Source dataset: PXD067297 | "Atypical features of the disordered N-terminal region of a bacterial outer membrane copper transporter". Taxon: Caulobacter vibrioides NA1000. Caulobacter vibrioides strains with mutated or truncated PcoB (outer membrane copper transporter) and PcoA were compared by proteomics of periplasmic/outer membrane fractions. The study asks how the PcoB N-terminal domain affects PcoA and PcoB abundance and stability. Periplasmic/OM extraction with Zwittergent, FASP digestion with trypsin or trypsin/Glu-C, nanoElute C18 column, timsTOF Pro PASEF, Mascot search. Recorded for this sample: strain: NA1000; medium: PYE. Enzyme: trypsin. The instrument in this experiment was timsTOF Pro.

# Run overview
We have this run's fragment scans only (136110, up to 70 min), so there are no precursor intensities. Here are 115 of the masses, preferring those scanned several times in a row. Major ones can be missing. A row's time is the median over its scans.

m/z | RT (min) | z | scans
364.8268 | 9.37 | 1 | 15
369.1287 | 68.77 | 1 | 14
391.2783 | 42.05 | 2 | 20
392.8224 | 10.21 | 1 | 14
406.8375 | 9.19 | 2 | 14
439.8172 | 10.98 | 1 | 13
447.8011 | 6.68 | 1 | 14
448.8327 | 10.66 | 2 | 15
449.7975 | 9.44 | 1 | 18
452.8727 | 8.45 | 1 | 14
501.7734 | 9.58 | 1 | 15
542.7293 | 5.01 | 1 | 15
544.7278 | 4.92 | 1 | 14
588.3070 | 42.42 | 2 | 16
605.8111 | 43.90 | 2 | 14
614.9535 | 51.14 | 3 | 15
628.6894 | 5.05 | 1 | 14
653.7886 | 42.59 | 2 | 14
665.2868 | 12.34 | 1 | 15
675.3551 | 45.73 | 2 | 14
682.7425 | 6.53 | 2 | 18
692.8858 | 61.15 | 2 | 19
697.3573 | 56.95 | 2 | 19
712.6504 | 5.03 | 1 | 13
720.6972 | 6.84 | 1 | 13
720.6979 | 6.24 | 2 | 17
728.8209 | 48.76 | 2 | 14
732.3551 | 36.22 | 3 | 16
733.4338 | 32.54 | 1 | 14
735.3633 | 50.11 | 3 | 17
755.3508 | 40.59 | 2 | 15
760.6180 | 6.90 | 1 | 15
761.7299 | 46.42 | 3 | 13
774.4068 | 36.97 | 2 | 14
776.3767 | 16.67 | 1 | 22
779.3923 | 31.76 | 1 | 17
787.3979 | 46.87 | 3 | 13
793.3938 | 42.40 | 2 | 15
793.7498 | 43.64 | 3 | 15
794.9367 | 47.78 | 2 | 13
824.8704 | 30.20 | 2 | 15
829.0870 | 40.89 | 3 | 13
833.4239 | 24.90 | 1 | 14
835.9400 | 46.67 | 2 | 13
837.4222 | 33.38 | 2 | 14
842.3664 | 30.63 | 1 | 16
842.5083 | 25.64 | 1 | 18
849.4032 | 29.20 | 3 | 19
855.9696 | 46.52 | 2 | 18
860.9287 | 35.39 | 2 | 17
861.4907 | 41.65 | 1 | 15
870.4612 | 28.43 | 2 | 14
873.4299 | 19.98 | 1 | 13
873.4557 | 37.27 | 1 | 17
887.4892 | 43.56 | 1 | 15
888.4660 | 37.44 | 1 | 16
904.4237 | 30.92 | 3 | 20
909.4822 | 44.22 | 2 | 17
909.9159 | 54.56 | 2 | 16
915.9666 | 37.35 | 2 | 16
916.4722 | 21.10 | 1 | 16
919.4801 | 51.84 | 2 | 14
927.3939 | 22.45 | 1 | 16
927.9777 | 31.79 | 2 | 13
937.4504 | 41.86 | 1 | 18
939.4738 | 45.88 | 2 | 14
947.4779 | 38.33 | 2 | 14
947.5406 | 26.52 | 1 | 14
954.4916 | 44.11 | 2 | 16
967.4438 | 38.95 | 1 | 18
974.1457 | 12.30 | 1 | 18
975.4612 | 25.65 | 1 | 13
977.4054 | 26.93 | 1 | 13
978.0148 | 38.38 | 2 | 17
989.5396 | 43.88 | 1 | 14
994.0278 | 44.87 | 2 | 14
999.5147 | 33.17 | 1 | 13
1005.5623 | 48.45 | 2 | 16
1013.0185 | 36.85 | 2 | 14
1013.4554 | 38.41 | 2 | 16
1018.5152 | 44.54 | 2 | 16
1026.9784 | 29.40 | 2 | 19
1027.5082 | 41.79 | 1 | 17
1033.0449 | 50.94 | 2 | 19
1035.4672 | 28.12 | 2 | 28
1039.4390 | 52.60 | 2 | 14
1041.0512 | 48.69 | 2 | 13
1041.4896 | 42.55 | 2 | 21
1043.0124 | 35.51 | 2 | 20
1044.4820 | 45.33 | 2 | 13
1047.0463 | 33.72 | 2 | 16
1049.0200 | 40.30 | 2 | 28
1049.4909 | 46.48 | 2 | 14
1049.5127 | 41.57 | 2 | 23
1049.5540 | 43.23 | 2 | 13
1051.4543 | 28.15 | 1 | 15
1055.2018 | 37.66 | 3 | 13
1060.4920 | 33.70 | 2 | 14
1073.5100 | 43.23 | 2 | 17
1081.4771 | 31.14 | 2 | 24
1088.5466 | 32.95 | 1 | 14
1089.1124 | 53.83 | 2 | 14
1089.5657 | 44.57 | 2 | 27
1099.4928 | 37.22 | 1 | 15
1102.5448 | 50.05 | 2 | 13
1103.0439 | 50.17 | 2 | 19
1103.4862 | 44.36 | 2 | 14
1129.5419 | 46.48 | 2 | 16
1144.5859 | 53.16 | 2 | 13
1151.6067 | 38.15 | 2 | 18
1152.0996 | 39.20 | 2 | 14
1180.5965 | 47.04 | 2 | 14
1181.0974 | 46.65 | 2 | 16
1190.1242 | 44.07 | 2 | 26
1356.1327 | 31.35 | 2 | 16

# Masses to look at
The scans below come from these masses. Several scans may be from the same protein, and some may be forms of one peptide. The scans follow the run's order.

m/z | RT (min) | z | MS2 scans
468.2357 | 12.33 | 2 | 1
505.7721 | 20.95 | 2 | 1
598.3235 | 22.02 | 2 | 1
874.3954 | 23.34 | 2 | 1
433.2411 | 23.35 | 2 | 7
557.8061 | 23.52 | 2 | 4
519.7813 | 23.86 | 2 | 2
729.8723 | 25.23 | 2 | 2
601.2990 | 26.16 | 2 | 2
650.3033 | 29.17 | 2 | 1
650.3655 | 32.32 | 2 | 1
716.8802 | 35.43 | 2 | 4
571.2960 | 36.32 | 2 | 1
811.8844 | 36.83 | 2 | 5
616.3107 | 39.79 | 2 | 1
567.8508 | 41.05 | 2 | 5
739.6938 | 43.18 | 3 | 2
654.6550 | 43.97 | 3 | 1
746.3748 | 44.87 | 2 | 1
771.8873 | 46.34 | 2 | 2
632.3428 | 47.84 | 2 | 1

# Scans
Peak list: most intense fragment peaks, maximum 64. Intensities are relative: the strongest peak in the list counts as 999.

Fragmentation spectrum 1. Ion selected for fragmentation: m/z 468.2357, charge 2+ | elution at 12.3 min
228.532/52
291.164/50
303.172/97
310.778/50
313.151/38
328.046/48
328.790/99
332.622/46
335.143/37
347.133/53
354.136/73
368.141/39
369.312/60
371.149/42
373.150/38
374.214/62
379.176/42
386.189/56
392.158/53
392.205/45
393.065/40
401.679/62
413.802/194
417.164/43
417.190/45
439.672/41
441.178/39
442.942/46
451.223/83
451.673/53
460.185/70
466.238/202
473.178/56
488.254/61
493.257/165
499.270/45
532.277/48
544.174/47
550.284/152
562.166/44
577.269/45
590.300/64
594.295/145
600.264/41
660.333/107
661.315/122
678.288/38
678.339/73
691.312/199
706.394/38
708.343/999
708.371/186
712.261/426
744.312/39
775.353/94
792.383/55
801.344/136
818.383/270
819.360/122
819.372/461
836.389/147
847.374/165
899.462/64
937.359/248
Fragment assignments:
303.172,y2 +QR
466.238,y3 +Y
594.295,y4 +Q
708.343,y5 +N
836.389,y6 +Q
577.269,y4-17
691.312,y5-17
819.372,y6-17
744.312,b6-17
Suggested sequence: VQNQYQR
Certainty: 99%
Not ruled out: -

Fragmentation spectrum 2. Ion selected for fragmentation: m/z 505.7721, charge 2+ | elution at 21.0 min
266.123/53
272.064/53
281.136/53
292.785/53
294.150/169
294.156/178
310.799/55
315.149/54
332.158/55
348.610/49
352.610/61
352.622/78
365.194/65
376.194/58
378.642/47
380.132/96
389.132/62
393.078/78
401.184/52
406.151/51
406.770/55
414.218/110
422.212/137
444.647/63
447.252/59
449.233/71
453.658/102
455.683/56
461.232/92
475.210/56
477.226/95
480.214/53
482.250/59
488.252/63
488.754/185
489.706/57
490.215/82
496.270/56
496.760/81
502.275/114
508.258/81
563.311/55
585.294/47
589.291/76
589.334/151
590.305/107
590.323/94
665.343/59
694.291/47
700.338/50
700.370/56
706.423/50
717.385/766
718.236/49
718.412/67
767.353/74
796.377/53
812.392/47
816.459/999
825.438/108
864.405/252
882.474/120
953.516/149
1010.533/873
Fragment assignments:
589.334,y5
717.385,y6 +Q
816.459,y7 +V
953.516,y8 +H
294.156,b3 +GHV
422.212,b4 +Q
700.370,y6-17
590.305,b6-18
496.760,prec-18^2
1010.533,prec
365.194,internal-HVQ
Suggested sequence: GHVQSVVER
Certainty: 98%
Not ruled out: -

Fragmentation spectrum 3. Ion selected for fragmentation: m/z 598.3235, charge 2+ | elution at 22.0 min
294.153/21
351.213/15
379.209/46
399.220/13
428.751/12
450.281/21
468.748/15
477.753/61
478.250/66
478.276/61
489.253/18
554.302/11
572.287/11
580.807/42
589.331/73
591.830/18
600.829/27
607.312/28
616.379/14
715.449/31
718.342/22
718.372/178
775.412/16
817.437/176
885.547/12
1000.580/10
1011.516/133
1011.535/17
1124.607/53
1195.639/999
Fragment assignments:
589.331,y5
718.372,y6 +Q(deam)
817.437,y7 +V
477.753,y8^2 +H
1011.516,y9 +G
1124.607,y10 +L
379.209,b4
478.276,b5 +V
607.312,b6 +Q(deam)
468.748,y8-18^2
554.302,y10-17^2
775.412,b8-18
351.213,a4
450.281,a5
1195.639,prec
294.153,internal-GHV
478.250,y8^2 isotope
Suggested sequence: ALGHVQ(deam)SVVER
Certainty: 99%
Not ruled out: -

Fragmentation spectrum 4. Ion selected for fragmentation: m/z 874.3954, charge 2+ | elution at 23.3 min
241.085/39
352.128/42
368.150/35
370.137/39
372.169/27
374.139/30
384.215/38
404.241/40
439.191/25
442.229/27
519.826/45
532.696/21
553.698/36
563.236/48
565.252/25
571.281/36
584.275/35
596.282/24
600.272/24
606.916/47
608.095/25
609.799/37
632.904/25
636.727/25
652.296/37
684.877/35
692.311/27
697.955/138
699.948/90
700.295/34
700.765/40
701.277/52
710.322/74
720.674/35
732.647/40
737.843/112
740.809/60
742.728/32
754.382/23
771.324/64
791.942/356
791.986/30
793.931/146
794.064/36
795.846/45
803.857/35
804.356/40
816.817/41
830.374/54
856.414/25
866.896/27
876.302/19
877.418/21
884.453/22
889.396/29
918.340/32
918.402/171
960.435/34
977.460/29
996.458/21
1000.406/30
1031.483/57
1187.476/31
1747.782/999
Fragment assignments:
563.236,y5
700.295,y6 +H
771.324,y7 +A
918.402,y8 +F
1031.483,y9 +I
652.296,y12^2 +SGQ
737.843,y14^2 +GN
830.374,b9
977.460,b10 +F
571.281,y10-18^2
600.272,y11-17^2
960.435,b10-17
584.275,b12-18^2
Suggested sequence: AAMGNSGQIFAHDSDAR
Certainty: 90%
Not ruled out: -

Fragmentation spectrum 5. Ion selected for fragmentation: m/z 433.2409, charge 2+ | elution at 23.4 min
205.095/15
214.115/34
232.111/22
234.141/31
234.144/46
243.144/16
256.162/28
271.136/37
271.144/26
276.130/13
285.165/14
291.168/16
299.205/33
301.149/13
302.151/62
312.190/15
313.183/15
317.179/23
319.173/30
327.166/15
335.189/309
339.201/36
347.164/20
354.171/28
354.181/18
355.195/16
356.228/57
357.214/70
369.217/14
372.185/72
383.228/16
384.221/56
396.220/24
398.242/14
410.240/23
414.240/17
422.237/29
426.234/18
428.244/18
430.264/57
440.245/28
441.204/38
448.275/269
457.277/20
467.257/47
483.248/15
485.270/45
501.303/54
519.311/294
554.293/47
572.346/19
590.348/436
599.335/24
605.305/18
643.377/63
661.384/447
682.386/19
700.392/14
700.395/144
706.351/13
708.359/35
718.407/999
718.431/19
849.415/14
Fragment assignments:
234.144,y2 +SK
335.189,y3 +T
448.275,y4 +L
519.311,y5 +A
590.348,y6 +A
661.384,y7 +A
718.407,y8 +G
205.095,b2 +FG
276.130,b3 +A
317.179,y3-18
430.264,y4-18
501.303,y5-18
643.377,y7-18
700.395,y8-18
214.115,internal-AAA
256.162,internal-AAL
357.214,internal-AALT
Suggested sequence: FGAAALTSK
Certainty: 99%
Not ruled out: -

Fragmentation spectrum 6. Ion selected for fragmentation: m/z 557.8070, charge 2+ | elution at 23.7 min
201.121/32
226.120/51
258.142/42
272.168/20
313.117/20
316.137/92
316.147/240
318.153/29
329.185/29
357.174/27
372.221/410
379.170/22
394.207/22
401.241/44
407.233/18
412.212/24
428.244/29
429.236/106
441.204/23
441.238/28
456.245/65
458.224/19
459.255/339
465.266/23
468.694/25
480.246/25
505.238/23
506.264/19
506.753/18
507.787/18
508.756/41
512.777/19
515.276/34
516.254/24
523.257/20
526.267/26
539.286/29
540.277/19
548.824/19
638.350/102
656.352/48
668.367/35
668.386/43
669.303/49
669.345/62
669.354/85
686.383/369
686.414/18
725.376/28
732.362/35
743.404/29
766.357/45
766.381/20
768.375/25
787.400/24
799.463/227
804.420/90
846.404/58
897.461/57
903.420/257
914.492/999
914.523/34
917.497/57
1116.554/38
Fragment assignments:
372.221,y3 +PQK
459.255,y4 +S
686.383,y6 +QV
799.463,y7 +L
914.492,y8 +D
201.121,b2 +TV
316.147,b3 +D
429.236,b4 +L
656.352,b6 +QV
743.404,b7 +S
258.142,y2-17
441.238,y4-18
668.367,y6-18
669.354,y6-17
897.461,y8-17
539.286,b5-18
540.277,b5-17
638.350,b6-18
725.376,b7-18
401.241,a4
226.120,internal-PQ
357.174,internal-DLQ
456.245,internal-VDLQ
Suggested sequence: TVDLQVSPQK
Certainty: 99%
Not ruled out: -

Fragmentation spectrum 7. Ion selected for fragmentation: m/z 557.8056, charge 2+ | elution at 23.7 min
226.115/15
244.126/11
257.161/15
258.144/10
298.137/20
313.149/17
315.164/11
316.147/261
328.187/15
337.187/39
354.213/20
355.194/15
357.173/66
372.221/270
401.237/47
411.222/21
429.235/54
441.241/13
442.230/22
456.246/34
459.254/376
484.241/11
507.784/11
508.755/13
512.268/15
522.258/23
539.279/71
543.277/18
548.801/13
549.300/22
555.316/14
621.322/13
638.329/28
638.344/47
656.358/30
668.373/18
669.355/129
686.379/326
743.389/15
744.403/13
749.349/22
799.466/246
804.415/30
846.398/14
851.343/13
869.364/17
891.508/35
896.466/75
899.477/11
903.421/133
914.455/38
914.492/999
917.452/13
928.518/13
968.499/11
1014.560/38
The same precursor as scan 6 and at about the same time. Shared peaks include that scan's b4, b6, b7, y3, y4, y6, y7 and y8.
Fragment assignments:
372.221,y3 +PQK
459.254,y4 +S
686.379,y6 +QV
799.466,y7 +L
914.492,y8 +D
316.147,b3 +TVD
429.235,b4 +L
656.358,b6 +QV
743.389,b7 +S
968.499,b9 +PQ
257.161,y2-18
258.144,y2-17
354.213,y3-18
355.194,y3-17
441.241,y4-18
442.230,y4-17
668.373,y6-18
669.355,y6-17
298.137,b3-18
411.222,b4-18
539.279,b5-18
638.344,b6-18
401.237,a4
548.801,prec-18^2
226.115,internal-PQ
313.149,internal-SPQ
315.164,internal-QVS
328.187,internal-VDL
357.173,internal-DLQ
456.246,internal-VDLQ
Suggested sequence: TVDLQVSPQK
Certainty: 99%
Not ruled out: -

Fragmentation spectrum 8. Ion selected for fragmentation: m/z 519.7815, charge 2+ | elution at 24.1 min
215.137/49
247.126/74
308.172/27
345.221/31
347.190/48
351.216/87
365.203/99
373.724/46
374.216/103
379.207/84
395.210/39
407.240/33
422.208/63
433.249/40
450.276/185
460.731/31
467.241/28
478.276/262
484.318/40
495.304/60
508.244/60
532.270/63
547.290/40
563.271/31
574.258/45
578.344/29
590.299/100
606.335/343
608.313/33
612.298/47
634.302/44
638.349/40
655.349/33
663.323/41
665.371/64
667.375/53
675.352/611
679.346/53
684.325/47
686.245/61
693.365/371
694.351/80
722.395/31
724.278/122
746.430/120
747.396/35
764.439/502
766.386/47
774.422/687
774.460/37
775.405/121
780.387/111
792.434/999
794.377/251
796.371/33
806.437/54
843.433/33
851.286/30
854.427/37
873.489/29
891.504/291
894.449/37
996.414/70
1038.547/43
Compared with scan 3, this peptide measures about 157.08 Da lighter. Shared peaks include that scan's b4 and b5. Moved by the same mass: that scan's y9 to 854.427 (y8 here).
Fragment assignments:
247.126,y2 +VE
854.427,y8
379.207,b4
478.276,b5 +V
606.335,b6 +Q
693.365,b7 +S
347.190,b7^2
792.434,b8 +V
891.504,b9 +V
780.387,y7-17
675.352,b7-18
774.422,b8-18
775.405,b8-17
873.489,b9-18
665.371,a7
764.439,a8
308.172,internal-LGH
407.240,internal-LGHV
Suggested sequence: ALGHVQSVVE
Certainty: 99%
Not ruled out: -

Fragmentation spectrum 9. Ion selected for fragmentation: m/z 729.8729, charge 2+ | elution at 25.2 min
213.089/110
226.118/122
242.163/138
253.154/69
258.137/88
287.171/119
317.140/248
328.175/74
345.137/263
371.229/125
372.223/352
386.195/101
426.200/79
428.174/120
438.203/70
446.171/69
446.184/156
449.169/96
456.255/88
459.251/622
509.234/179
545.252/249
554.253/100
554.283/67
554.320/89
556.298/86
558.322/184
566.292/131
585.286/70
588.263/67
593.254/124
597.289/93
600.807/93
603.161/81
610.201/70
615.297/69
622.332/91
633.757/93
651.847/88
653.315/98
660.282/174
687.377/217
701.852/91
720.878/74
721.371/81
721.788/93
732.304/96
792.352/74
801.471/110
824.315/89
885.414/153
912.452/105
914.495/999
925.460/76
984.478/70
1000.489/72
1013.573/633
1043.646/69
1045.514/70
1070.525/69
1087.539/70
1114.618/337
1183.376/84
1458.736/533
Relative to scan 6, this peptide measures about 344.13 Da heavier. Shared peaks include that scan's y3, y4 and y8. Shifted by that mass: scan 6's b2 to 545.252 (b6 here), b3 to 660.282 (b7 here), b6 to 1000.489 (b10 here), b7 to 1087.539 (b11 here).
Fragment assignments:
372.223,y3 +PQK
459.251,y4 +S
558.322,y5 +V
914.495,y8 +DLQ
1013.573,y9 +V
1114.618,y10 +T
622.332,y11^2 +E
345.137,b4
446.184,b5 +T
545.252,b6 +V
660.282,b7 +D
1000.489,b10 +LQV
1087.539,b11 +S
428.174,b5-18
720.878,prec-18^2
721.371,prec-17^2
1458.736,prec
226.118,internal-PQ
Suggested sequence: SAGETVDLQVSPQK
Certainty: 99%
Not ruled out: -

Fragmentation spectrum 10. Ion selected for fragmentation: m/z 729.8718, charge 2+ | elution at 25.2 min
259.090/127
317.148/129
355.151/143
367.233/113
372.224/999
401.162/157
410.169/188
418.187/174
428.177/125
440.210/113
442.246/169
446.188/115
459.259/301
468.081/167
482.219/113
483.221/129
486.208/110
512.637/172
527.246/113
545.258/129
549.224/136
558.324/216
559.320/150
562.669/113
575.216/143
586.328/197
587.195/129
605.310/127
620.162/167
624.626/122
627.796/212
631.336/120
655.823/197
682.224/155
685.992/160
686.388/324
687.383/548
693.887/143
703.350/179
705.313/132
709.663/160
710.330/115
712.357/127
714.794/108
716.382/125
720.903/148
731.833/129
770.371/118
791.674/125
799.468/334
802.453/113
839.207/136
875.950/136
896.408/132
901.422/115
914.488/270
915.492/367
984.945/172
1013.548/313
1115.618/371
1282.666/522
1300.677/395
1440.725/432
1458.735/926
The same precursor as scan 9 and at about the same time. The peaks in common include that scan's b5, b6, y3, y4, y5 and y8.
Fragment assignments:
372.224,y3 +PQK
459.259,y4 +S
558.324,y5 +V
686.388,y6 +Q
799.468,y7 +L
914.488,y8 +D
1013.548,y9 +V
1300.677,y12 +GET
446.188,b5
545.258,b6 +V
901.422,b9 +DLQ
1282.666,y12-18
428.177,b5-18
527.246,b6-18
1458.735,prec
Suggested sequence: SAGETVDLQVSPQK
Certainty: 99%
Not ruled out: -

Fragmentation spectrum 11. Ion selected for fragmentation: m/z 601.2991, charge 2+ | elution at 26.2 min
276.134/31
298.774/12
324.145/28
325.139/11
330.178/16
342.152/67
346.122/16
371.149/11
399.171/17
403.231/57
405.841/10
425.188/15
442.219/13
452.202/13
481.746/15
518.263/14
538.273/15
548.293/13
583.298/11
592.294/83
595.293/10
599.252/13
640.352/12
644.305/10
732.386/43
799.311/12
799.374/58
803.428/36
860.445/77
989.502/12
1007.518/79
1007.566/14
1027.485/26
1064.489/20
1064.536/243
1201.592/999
Fragment assignments:
403.231,y3 +VER
518.263,y4 +D
732.386,y6 +LT
803.428,y7 +A
860.445,y8 +G
1007.518,y9 +F
1064.536,y10 +G
342.152,b3 +HGF
399.171,b4 +G
583.298,b6 +AL
799.374,b8 +TD
1027.485,b10 +VE
989.502,y9-18
324.145,b3-18
452.202,b5-18
592.294,prec-18^2
1201.592,prec
276.134,internal-FGA
Suggested sequence: HGFGALTDVER
Certainty: 99%
Not ruled out: -

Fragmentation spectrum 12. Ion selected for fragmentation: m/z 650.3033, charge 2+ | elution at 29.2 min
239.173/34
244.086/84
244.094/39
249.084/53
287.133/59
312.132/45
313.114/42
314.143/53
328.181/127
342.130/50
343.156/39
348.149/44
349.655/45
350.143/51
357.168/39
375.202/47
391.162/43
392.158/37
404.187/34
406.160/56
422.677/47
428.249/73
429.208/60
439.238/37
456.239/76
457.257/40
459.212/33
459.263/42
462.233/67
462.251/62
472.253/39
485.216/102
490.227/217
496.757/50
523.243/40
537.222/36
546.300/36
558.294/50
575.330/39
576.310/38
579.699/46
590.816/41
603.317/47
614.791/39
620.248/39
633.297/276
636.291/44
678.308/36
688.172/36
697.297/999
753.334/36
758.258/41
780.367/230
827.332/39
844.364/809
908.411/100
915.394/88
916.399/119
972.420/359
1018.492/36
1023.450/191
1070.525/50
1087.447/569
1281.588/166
Fragment assignments:
485.216,y3 +YM(ox)R
697.297,y5 +PD
844.364,y6 +F
915.394,y7 +A
972.420,y8 +G
1087.447,y9 +D
328.181,b3 +VID
456.239,b5 +GA
603.317,b6 +F
633.297,y5-64
780.367,y6-64
827.332,y6-17
1023.450,y9-64
428.249,a5
244.094,internal-DGA
391.162,internal-DGAF
Suggested sequence: VIDGAFPDYM(ox)R
Certainty: 99%
Not ruled out: -

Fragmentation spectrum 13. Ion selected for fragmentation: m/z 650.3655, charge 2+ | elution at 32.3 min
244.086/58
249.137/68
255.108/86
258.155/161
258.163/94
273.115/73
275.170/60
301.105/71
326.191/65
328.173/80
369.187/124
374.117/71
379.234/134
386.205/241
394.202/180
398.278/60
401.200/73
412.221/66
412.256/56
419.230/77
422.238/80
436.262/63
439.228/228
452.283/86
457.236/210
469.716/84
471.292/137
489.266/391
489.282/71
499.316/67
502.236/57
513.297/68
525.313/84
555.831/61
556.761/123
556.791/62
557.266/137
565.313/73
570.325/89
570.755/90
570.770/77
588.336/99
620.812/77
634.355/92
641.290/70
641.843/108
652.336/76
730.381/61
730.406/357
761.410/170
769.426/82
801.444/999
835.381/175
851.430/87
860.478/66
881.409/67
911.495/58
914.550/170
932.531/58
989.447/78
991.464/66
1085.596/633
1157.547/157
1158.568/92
Fragment assignments:
489.266,y5
588.336,y6 +V
730.406,y8 +AA
801.444,y9 +A
565.313,y12^2 +SQI
386.205,b4
570.325,b6 +IA
401.200,y4-17
556.791,y12-17^2
641.843,prec-17^2
Suggested sequence: LGSQIAAAVAGDVK
Certainty: 85%
Not ruled out: -

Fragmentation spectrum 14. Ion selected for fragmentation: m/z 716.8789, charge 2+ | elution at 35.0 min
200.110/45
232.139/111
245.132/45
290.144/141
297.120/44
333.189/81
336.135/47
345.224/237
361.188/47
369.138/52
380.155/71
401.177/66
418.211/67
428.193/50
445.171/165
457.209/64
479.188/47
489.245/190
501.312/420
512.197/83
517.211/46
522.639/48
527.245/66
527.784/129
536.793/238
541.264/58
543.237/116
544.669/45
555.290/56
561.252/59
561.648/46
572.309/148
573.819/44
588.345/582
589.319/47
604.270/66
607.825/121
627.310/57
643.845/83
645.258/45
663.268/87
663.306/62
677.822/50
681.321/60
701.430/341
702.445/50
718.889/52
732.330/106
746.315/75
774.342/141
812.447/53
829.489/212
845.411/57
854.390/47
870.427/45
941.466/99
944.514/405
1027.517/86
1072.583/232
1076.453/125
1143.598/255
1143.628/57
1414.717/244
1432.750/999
Fragment assignments:
232.139,y2 +GR
345.224,y3 +L
501.312,y5 +GV
588.345,y6 +S
701.430,y7 +L
829.489,y8 +Q
944.514,y9 +D
1072.583,y10 +Q
536.793,y10^2
1143.598,y11 +A
572.309,y11^2
607.825,y12^2 +A
361.188,b4
489.245,b5 +Q
604.270,b6 +D
732.330,b7 +Q
845.411,b8 +L
527.784,y10-18^2
333.189,a4
1432.750,prec
Suggested sequence: FAAAQDQLSGVLGR
Certainty: 99%
Not ruled out: -

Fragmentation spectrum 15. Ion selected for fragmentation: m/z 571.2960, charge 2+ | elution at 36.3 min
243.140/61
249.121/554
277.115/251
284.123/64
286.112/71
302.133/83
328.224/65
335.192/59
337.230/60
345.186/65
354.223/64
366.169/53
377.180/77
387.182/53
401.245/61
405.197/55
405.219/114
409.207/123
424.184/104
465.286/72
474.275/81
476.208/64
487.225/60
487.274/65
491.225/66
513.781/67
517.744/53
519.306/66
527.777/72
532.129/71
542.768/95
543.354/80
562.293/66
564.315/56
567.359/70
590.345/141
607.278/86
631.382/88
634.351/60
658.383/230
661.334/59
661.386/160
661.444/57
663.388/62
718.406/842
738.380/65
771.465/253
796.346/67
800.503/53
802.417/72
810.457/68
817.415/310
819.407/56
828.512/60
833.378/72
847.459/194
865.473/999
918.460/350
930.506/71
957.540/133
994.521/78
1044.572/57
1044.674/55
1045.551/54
Compared with scan 5, the neutral mass is about 276.11 Da heavier. The peaks in common include scan 5's y3, y5, y6, y7 and y8.
Fragment assignments:
335.192,y3 +TSK
519.306,y5 +AL
590.345,y6 +A
661.386,y7 +A
718.406,y8 +G
865.473,y9 +F
994.521,y10 +E
277.115,b2 +FE
424.184,b3 +F
847.459,y9-18
249.121,a2
562.293,prec-18^2
Suggested sequence: FEFGAAALTSK
Certainty: 99%
Not ruled out: -

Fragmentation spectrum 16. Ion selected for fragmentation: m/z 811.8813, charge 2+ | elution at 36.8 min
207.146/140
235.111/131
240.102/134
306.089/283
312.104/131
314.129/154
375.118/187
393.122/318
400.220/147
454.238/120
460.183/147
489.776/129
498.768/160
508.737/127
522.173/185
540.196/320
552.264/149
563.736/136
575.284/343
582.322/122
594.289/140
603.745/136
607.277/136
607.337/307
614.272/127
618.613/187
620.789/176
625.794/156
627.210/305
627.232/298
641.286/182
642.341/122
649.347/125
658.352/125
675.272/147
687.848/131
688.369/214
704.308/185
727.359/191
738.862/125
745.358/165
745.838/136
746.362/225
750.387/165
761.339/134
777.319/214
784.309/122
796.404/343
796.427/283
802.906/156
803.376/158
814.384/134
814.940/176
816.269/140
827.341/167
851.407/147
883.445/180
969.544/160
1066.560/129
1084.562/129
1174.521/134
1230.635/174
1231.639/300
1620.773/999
Fragment assignments:
306.089,y3 +GDD
393.122,y4 +S
540.196,y5 +F
627.232,y6 +S
827.341,y8 +SL
582.322,b6
796.427,b8 +DV
883.445,b9 +S
498.768,b10^2 +L
1230.635,b12 +SF
687.848,b14^2 +SG
745.358,b15^2 +D
375.118,y4-18
1066.560,b11-17
803.376,prec-17^2
Suggested sequence: KLPDGADVSLSFSGDD
Certainty: 99%
Not ruled out: -

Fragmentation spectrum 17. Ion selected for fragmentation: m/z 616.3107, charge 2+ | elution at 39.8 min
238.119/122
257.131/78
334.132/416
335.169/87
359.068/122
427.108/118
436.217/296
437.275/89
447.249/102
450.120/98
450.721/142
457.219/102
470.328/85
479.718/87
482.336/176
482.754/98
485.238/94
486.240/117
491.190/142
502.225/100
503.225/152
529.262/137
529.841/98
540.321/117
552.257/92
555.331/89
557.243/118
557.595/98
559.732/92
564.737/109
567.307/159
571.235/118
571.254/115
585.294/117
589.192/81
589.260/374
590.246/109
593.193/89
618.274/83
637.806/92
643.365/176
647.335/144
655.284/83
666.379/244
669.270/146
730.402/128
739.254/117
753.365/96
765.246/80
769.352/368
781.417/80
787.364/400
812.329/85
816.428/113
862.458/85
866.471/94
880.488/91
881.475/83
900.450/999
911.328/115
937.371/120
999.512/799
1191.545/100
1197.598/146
Fragment assignments:
643.365,y6
730.402,y7 +S
502.225,b5
589.260,b6 +S
787.364,b8 +PT
900.450,b9 +L
999.512,b10 +V
880.488,y9-18
571.254,b6-18
769.352,b8-18
Suggested sequence: FADPASPTLVVD
Certainty: 85%
Not ruled out: -

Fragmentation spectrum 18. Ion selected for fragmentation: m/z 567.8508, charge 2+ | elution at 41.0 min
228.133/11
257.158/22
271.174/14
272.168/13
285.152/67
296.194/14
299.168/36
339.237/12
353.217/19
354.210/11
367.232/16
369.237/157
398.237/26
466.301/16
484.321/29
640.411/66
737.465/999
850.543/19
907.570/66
Fragment assignments:
272.168,y2 +PR
484.321,y4 +IV
640.411,y6 +GV
737.465,y7 +P
369.237,y7^2
850.543,y8 +I
907.570,y9 +G
228.133,b3 +GAV
285.152,b4 +G
398.237,b5 +I
354.210,y3-17
257.158,a4
367.232,internal-VGIP
466.301,internal-PGVIV
Suggested sequence: GAVGIPGVIVPR
Certainty: 99%
Not ruled out: -

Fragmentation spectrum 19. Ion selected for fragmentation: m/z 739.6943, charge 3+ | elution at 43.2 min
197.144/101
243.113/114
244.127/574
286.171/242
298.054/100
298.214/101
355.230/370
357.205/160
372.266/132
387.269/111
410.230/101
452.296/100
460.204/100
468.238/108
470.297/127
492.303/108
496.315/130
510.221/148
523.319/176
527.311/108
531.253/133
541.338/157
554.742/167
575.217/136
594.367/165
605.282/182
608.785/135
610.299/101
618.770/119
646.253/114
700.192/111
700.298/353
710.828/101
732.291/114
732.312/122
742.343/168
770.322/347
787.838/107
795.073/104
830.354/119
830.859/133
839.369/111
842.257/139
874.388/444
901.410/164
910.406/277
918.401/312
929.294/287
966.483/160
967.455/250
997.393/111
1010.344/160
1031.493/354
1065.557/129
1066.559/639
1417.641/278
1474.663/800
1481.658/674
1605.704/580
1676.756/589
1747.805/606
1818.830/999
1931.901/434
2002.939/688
Relative to scan 4, this peptide measures about 469.28 Da heavier. The peaks in common include scan 4's y6, y8 and y9.
Fragment assignments:
700.298,y6
918.401,y8 +FA
1031.493,y9 +I
608.785,y11^2 +GQ
1417.641,y13 +NS
1474.663,y14 +G
1605.704,y15 +M
1676.756,y16 +A
1747.805,y17 +A
874.388,y17^2
1818.830,y18 +A
1931.901,y19 +L
2002.939,y20 +A
286.171,b3 +TLA
470.297,b5 +LA
541.338,b6 +A
830.354,y16-17^2
901.410,y18-17^2
523.319,b6-18
594.367,b7-18
298.214,internal-LAL
830.859,y16-17^2 isotope
Suggested sequence: TLALAAAMGNSGQIFAHDSDAR
Certainty: 99%
Not ruled out: -

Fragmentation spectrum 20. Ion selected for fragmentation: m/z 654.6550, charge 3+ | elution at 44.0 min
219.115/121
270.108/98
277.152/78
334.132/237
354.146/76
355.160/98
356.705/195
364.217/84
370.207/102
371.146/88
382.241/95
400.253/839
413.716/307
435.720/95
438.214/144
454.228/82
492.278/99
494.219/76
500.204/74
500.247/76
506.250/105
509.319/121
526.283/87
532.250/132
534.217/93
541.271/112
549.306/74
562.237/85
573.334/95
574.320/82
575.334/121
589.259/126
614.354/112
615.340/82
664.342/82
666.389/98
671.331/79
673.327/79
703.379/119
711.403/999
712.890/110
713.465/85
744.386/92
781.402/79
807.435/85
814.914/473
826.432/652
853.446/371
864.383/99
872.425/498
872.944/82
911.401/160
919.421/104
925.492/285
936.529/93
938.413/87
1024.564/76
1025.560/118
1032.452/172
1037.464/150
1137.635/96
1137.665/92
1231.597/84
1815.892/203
Fragment assignments: -
Suggested sequence: no confident match

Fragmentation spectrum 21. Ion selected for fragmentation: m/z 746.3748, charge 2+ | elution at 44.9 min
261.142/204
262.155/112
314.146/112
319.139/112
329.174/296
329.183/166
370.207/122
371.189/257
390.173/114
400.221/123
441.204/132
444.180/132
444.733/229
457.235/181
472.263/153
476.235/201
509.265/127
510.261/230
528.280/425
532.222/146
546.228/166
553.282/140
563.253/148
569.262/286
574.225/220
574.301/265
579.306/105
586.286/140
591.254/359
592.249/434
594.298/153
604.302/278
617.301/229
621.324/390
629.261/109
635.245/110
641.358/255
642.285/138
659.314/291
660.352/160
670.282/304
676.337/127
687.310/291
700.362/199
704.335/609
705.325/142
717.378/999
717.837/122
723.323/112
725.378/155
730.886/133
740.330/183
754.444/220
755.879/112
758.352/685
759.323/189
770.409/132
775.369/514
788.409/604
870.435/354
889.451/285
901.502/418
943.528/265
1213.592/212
Fragment assignments:
261.142,y2 +LE
476.235,y4 +SQ
604.302,y5 +Q
717.378,y6 +L
788.409,y7 +A
901.502,y8 +L
444.180,b4
591.254,b5 +F
704.335,b6 +L
775.369,b7 +A
371.189,y3-18
586.286,y5-18
700.362,y6-17
770.409,y7-18
574.225,b5-17
687.310,b6-17
758.352,b7-17
870.435,b8-18
1213.592,b11-18
563.253,a5
676.337,a6
329.183,internal-LQS
400.221,internal-ALQS
Suggested sequence: SNQNFLALQSQLE
Certainty: 99%
Not ruled out: -

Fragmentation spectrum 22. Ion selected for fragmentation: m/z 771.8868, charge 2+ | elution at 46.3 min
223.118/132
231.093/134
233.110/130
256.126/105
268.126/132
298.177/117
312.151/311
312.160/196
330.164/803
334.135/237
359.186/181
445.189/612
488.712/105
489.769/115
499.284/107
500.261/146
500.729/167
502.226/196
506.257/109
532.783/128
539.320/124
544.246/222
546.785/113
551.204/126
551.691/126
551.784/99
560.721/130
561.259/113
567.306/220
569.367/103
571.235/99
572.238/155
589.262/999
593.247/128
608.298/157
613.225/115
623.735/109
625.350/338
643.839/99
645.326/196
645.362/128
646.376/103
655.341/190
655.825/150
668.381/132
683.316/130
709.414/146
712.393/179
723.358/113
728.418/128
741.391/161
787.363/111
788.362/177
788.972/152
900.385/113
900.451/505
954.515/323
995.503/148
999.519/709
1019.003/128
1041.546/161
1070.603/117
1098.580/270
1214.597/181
Compared with scan 17, this peptide measures about 311.15 Da heavier. The peaks in common include that scan's b5, b6, b8, b9 and b10. Shifted by that mass: that scan's y6 to 954.515 (y9 here), y7 to 1041.546 (y10 here).
Fragment assignments:
233.110,y2 +VD
330.164,y3 +P
445.189,y4 +D
954.515,y9
1041.546,y10 +S
334.135,b3 +FAD
502.226,b5 +PA
589.262,b6 +S
787.363,b8 +PT
900.451,b9 +L
999.519,b10 +V
1098.580,b11 +V
312.160,y3-18
625.350,internal-PTLVVD
Suggested sequence: FADPASPTLVVDPVD
Certainty: 99%
Not ruled out: -

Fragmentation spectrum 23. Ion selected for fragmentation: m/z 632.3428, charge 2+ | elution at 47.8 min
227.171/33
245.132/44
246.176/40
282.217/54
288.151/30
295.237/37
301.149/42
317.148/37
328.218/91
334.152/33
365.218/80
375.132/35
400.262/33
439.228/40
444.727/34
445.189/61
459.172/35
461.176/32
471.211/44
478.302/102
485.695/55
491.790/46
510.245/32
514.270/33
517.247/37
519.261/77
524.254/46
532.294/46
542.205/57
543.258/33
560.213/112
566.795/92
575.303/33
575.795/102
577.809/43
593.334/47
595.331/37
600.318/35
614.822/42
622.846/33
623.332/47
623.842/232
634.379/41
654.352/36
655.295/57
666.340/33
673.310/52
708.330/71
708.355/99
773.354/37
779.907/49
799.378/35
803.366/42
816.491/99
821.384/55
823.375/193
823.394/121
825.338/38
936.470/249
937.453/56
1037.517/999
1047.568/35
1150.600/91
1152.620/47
Fragment assignments:
365.218,y3 +FAK
478.302,y4 +L
593.334,y5 +D
708.355,y6 +N(deam)
823.375,y7 +D
936.470,y8 +L
1037.517,y9 +T
519.261,y9^2
1150.600,y10 +L
575.795,y10^2
227.171,b2 +IL
328.218,b3 +T
566.795,y10-18^2
623.332,prec-18^2
623.842,prec-17^2
459.172,internal-LDN(deam)D
Suggested sequence: ILTLDN(deam)DLFAK
Certainty: 99%
Not ruled out: -

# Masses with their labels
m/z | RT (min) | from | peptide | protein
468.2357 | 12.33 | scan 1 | VQNQYQR | LemA protein (A0A0H3CDF3)
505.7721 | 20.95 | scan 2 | GHVQSVVER | dnaN
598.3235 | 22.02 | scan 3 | ALGHVQ(deam)SVVER | dnaN
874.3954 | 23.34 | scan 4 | AAMGNSGQIFAHDSDAR | tRNA/rRNA methyltransferase (A0A0H3C8K3)
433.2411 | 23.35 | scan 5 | FGAAALTSK | dnaN
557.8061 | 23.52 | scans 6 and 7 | TVDLQVSPQK | dnaN
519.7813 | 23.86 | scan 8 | ALGHVQSVVE | dnaN
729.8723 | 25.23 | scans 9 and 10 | SAGETVDLQVSPQK | dnaN
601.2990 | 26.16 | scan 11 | HGFGALTDVER | tRNA/rRNA methyltransferase (A0A0H3C8K3)
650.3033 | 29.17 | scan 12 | VIDGAFPDYM(ox)R | dnaN
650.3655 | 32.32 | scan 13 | LGSQIAAAVAGDVK | tRNA/rRNA methyltransferase (A0A0H3C8K3)
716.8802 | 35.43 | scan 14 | FAAAQDQLSGVLGR | LemA protein (A0A0H3CDF3)
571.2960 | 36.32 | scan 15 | FEFGAAALTSK | dnaN
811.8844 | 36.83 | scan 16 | KLPDGADVSLSFSGDD | dnaN
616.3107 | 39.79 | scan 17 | FADPASPTLVVD | dnaN
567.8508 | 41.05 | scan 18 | GAVGIPGVIVPR | dnaN
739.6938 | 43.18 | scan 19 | TLALAAAMGNSGQIFAHDSDAR | tRNA/rRNA methyltransferase (A0A0H3C8K3)
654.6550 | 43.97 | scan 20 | unknown | -
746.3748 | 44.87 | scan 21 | SNQNFLALQSQLE | LemA protein (A0A0H3CDF3)
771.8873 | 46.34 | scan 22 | FADPASPTLVVDPVD | dnaN
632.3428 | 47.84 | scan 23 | ILTLDN(deam)DLFAK | dnaN

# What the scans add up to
- Scans 1, 14 and 21: 3 peptides of LemA protein (CCNA_03568, A0A0H3CDF3). These scans cover residues 48-54, 106-119 and 132-144 of its 216 residues.
- Scans 2, 3, 5, 6, 7, 8, 9, 10, 12, 15, 16, 17, 18, 22 and 23: 13 peptides of Beta sliding clamp (dnaN, B8GXP6). These scans cover residues 13-23, 80-95, 192-203, 215-228, 231-252, 261-271 and 346-360 of its 372 residues.
- Scans 4, 11, 13 and 19: 4 peptides of tRNA/rRNA methyltransferase (CCNA_01691, A0A0H3C8K3). These scans cover residues 96-106, 218-231 and 246-267 of its 425 residues.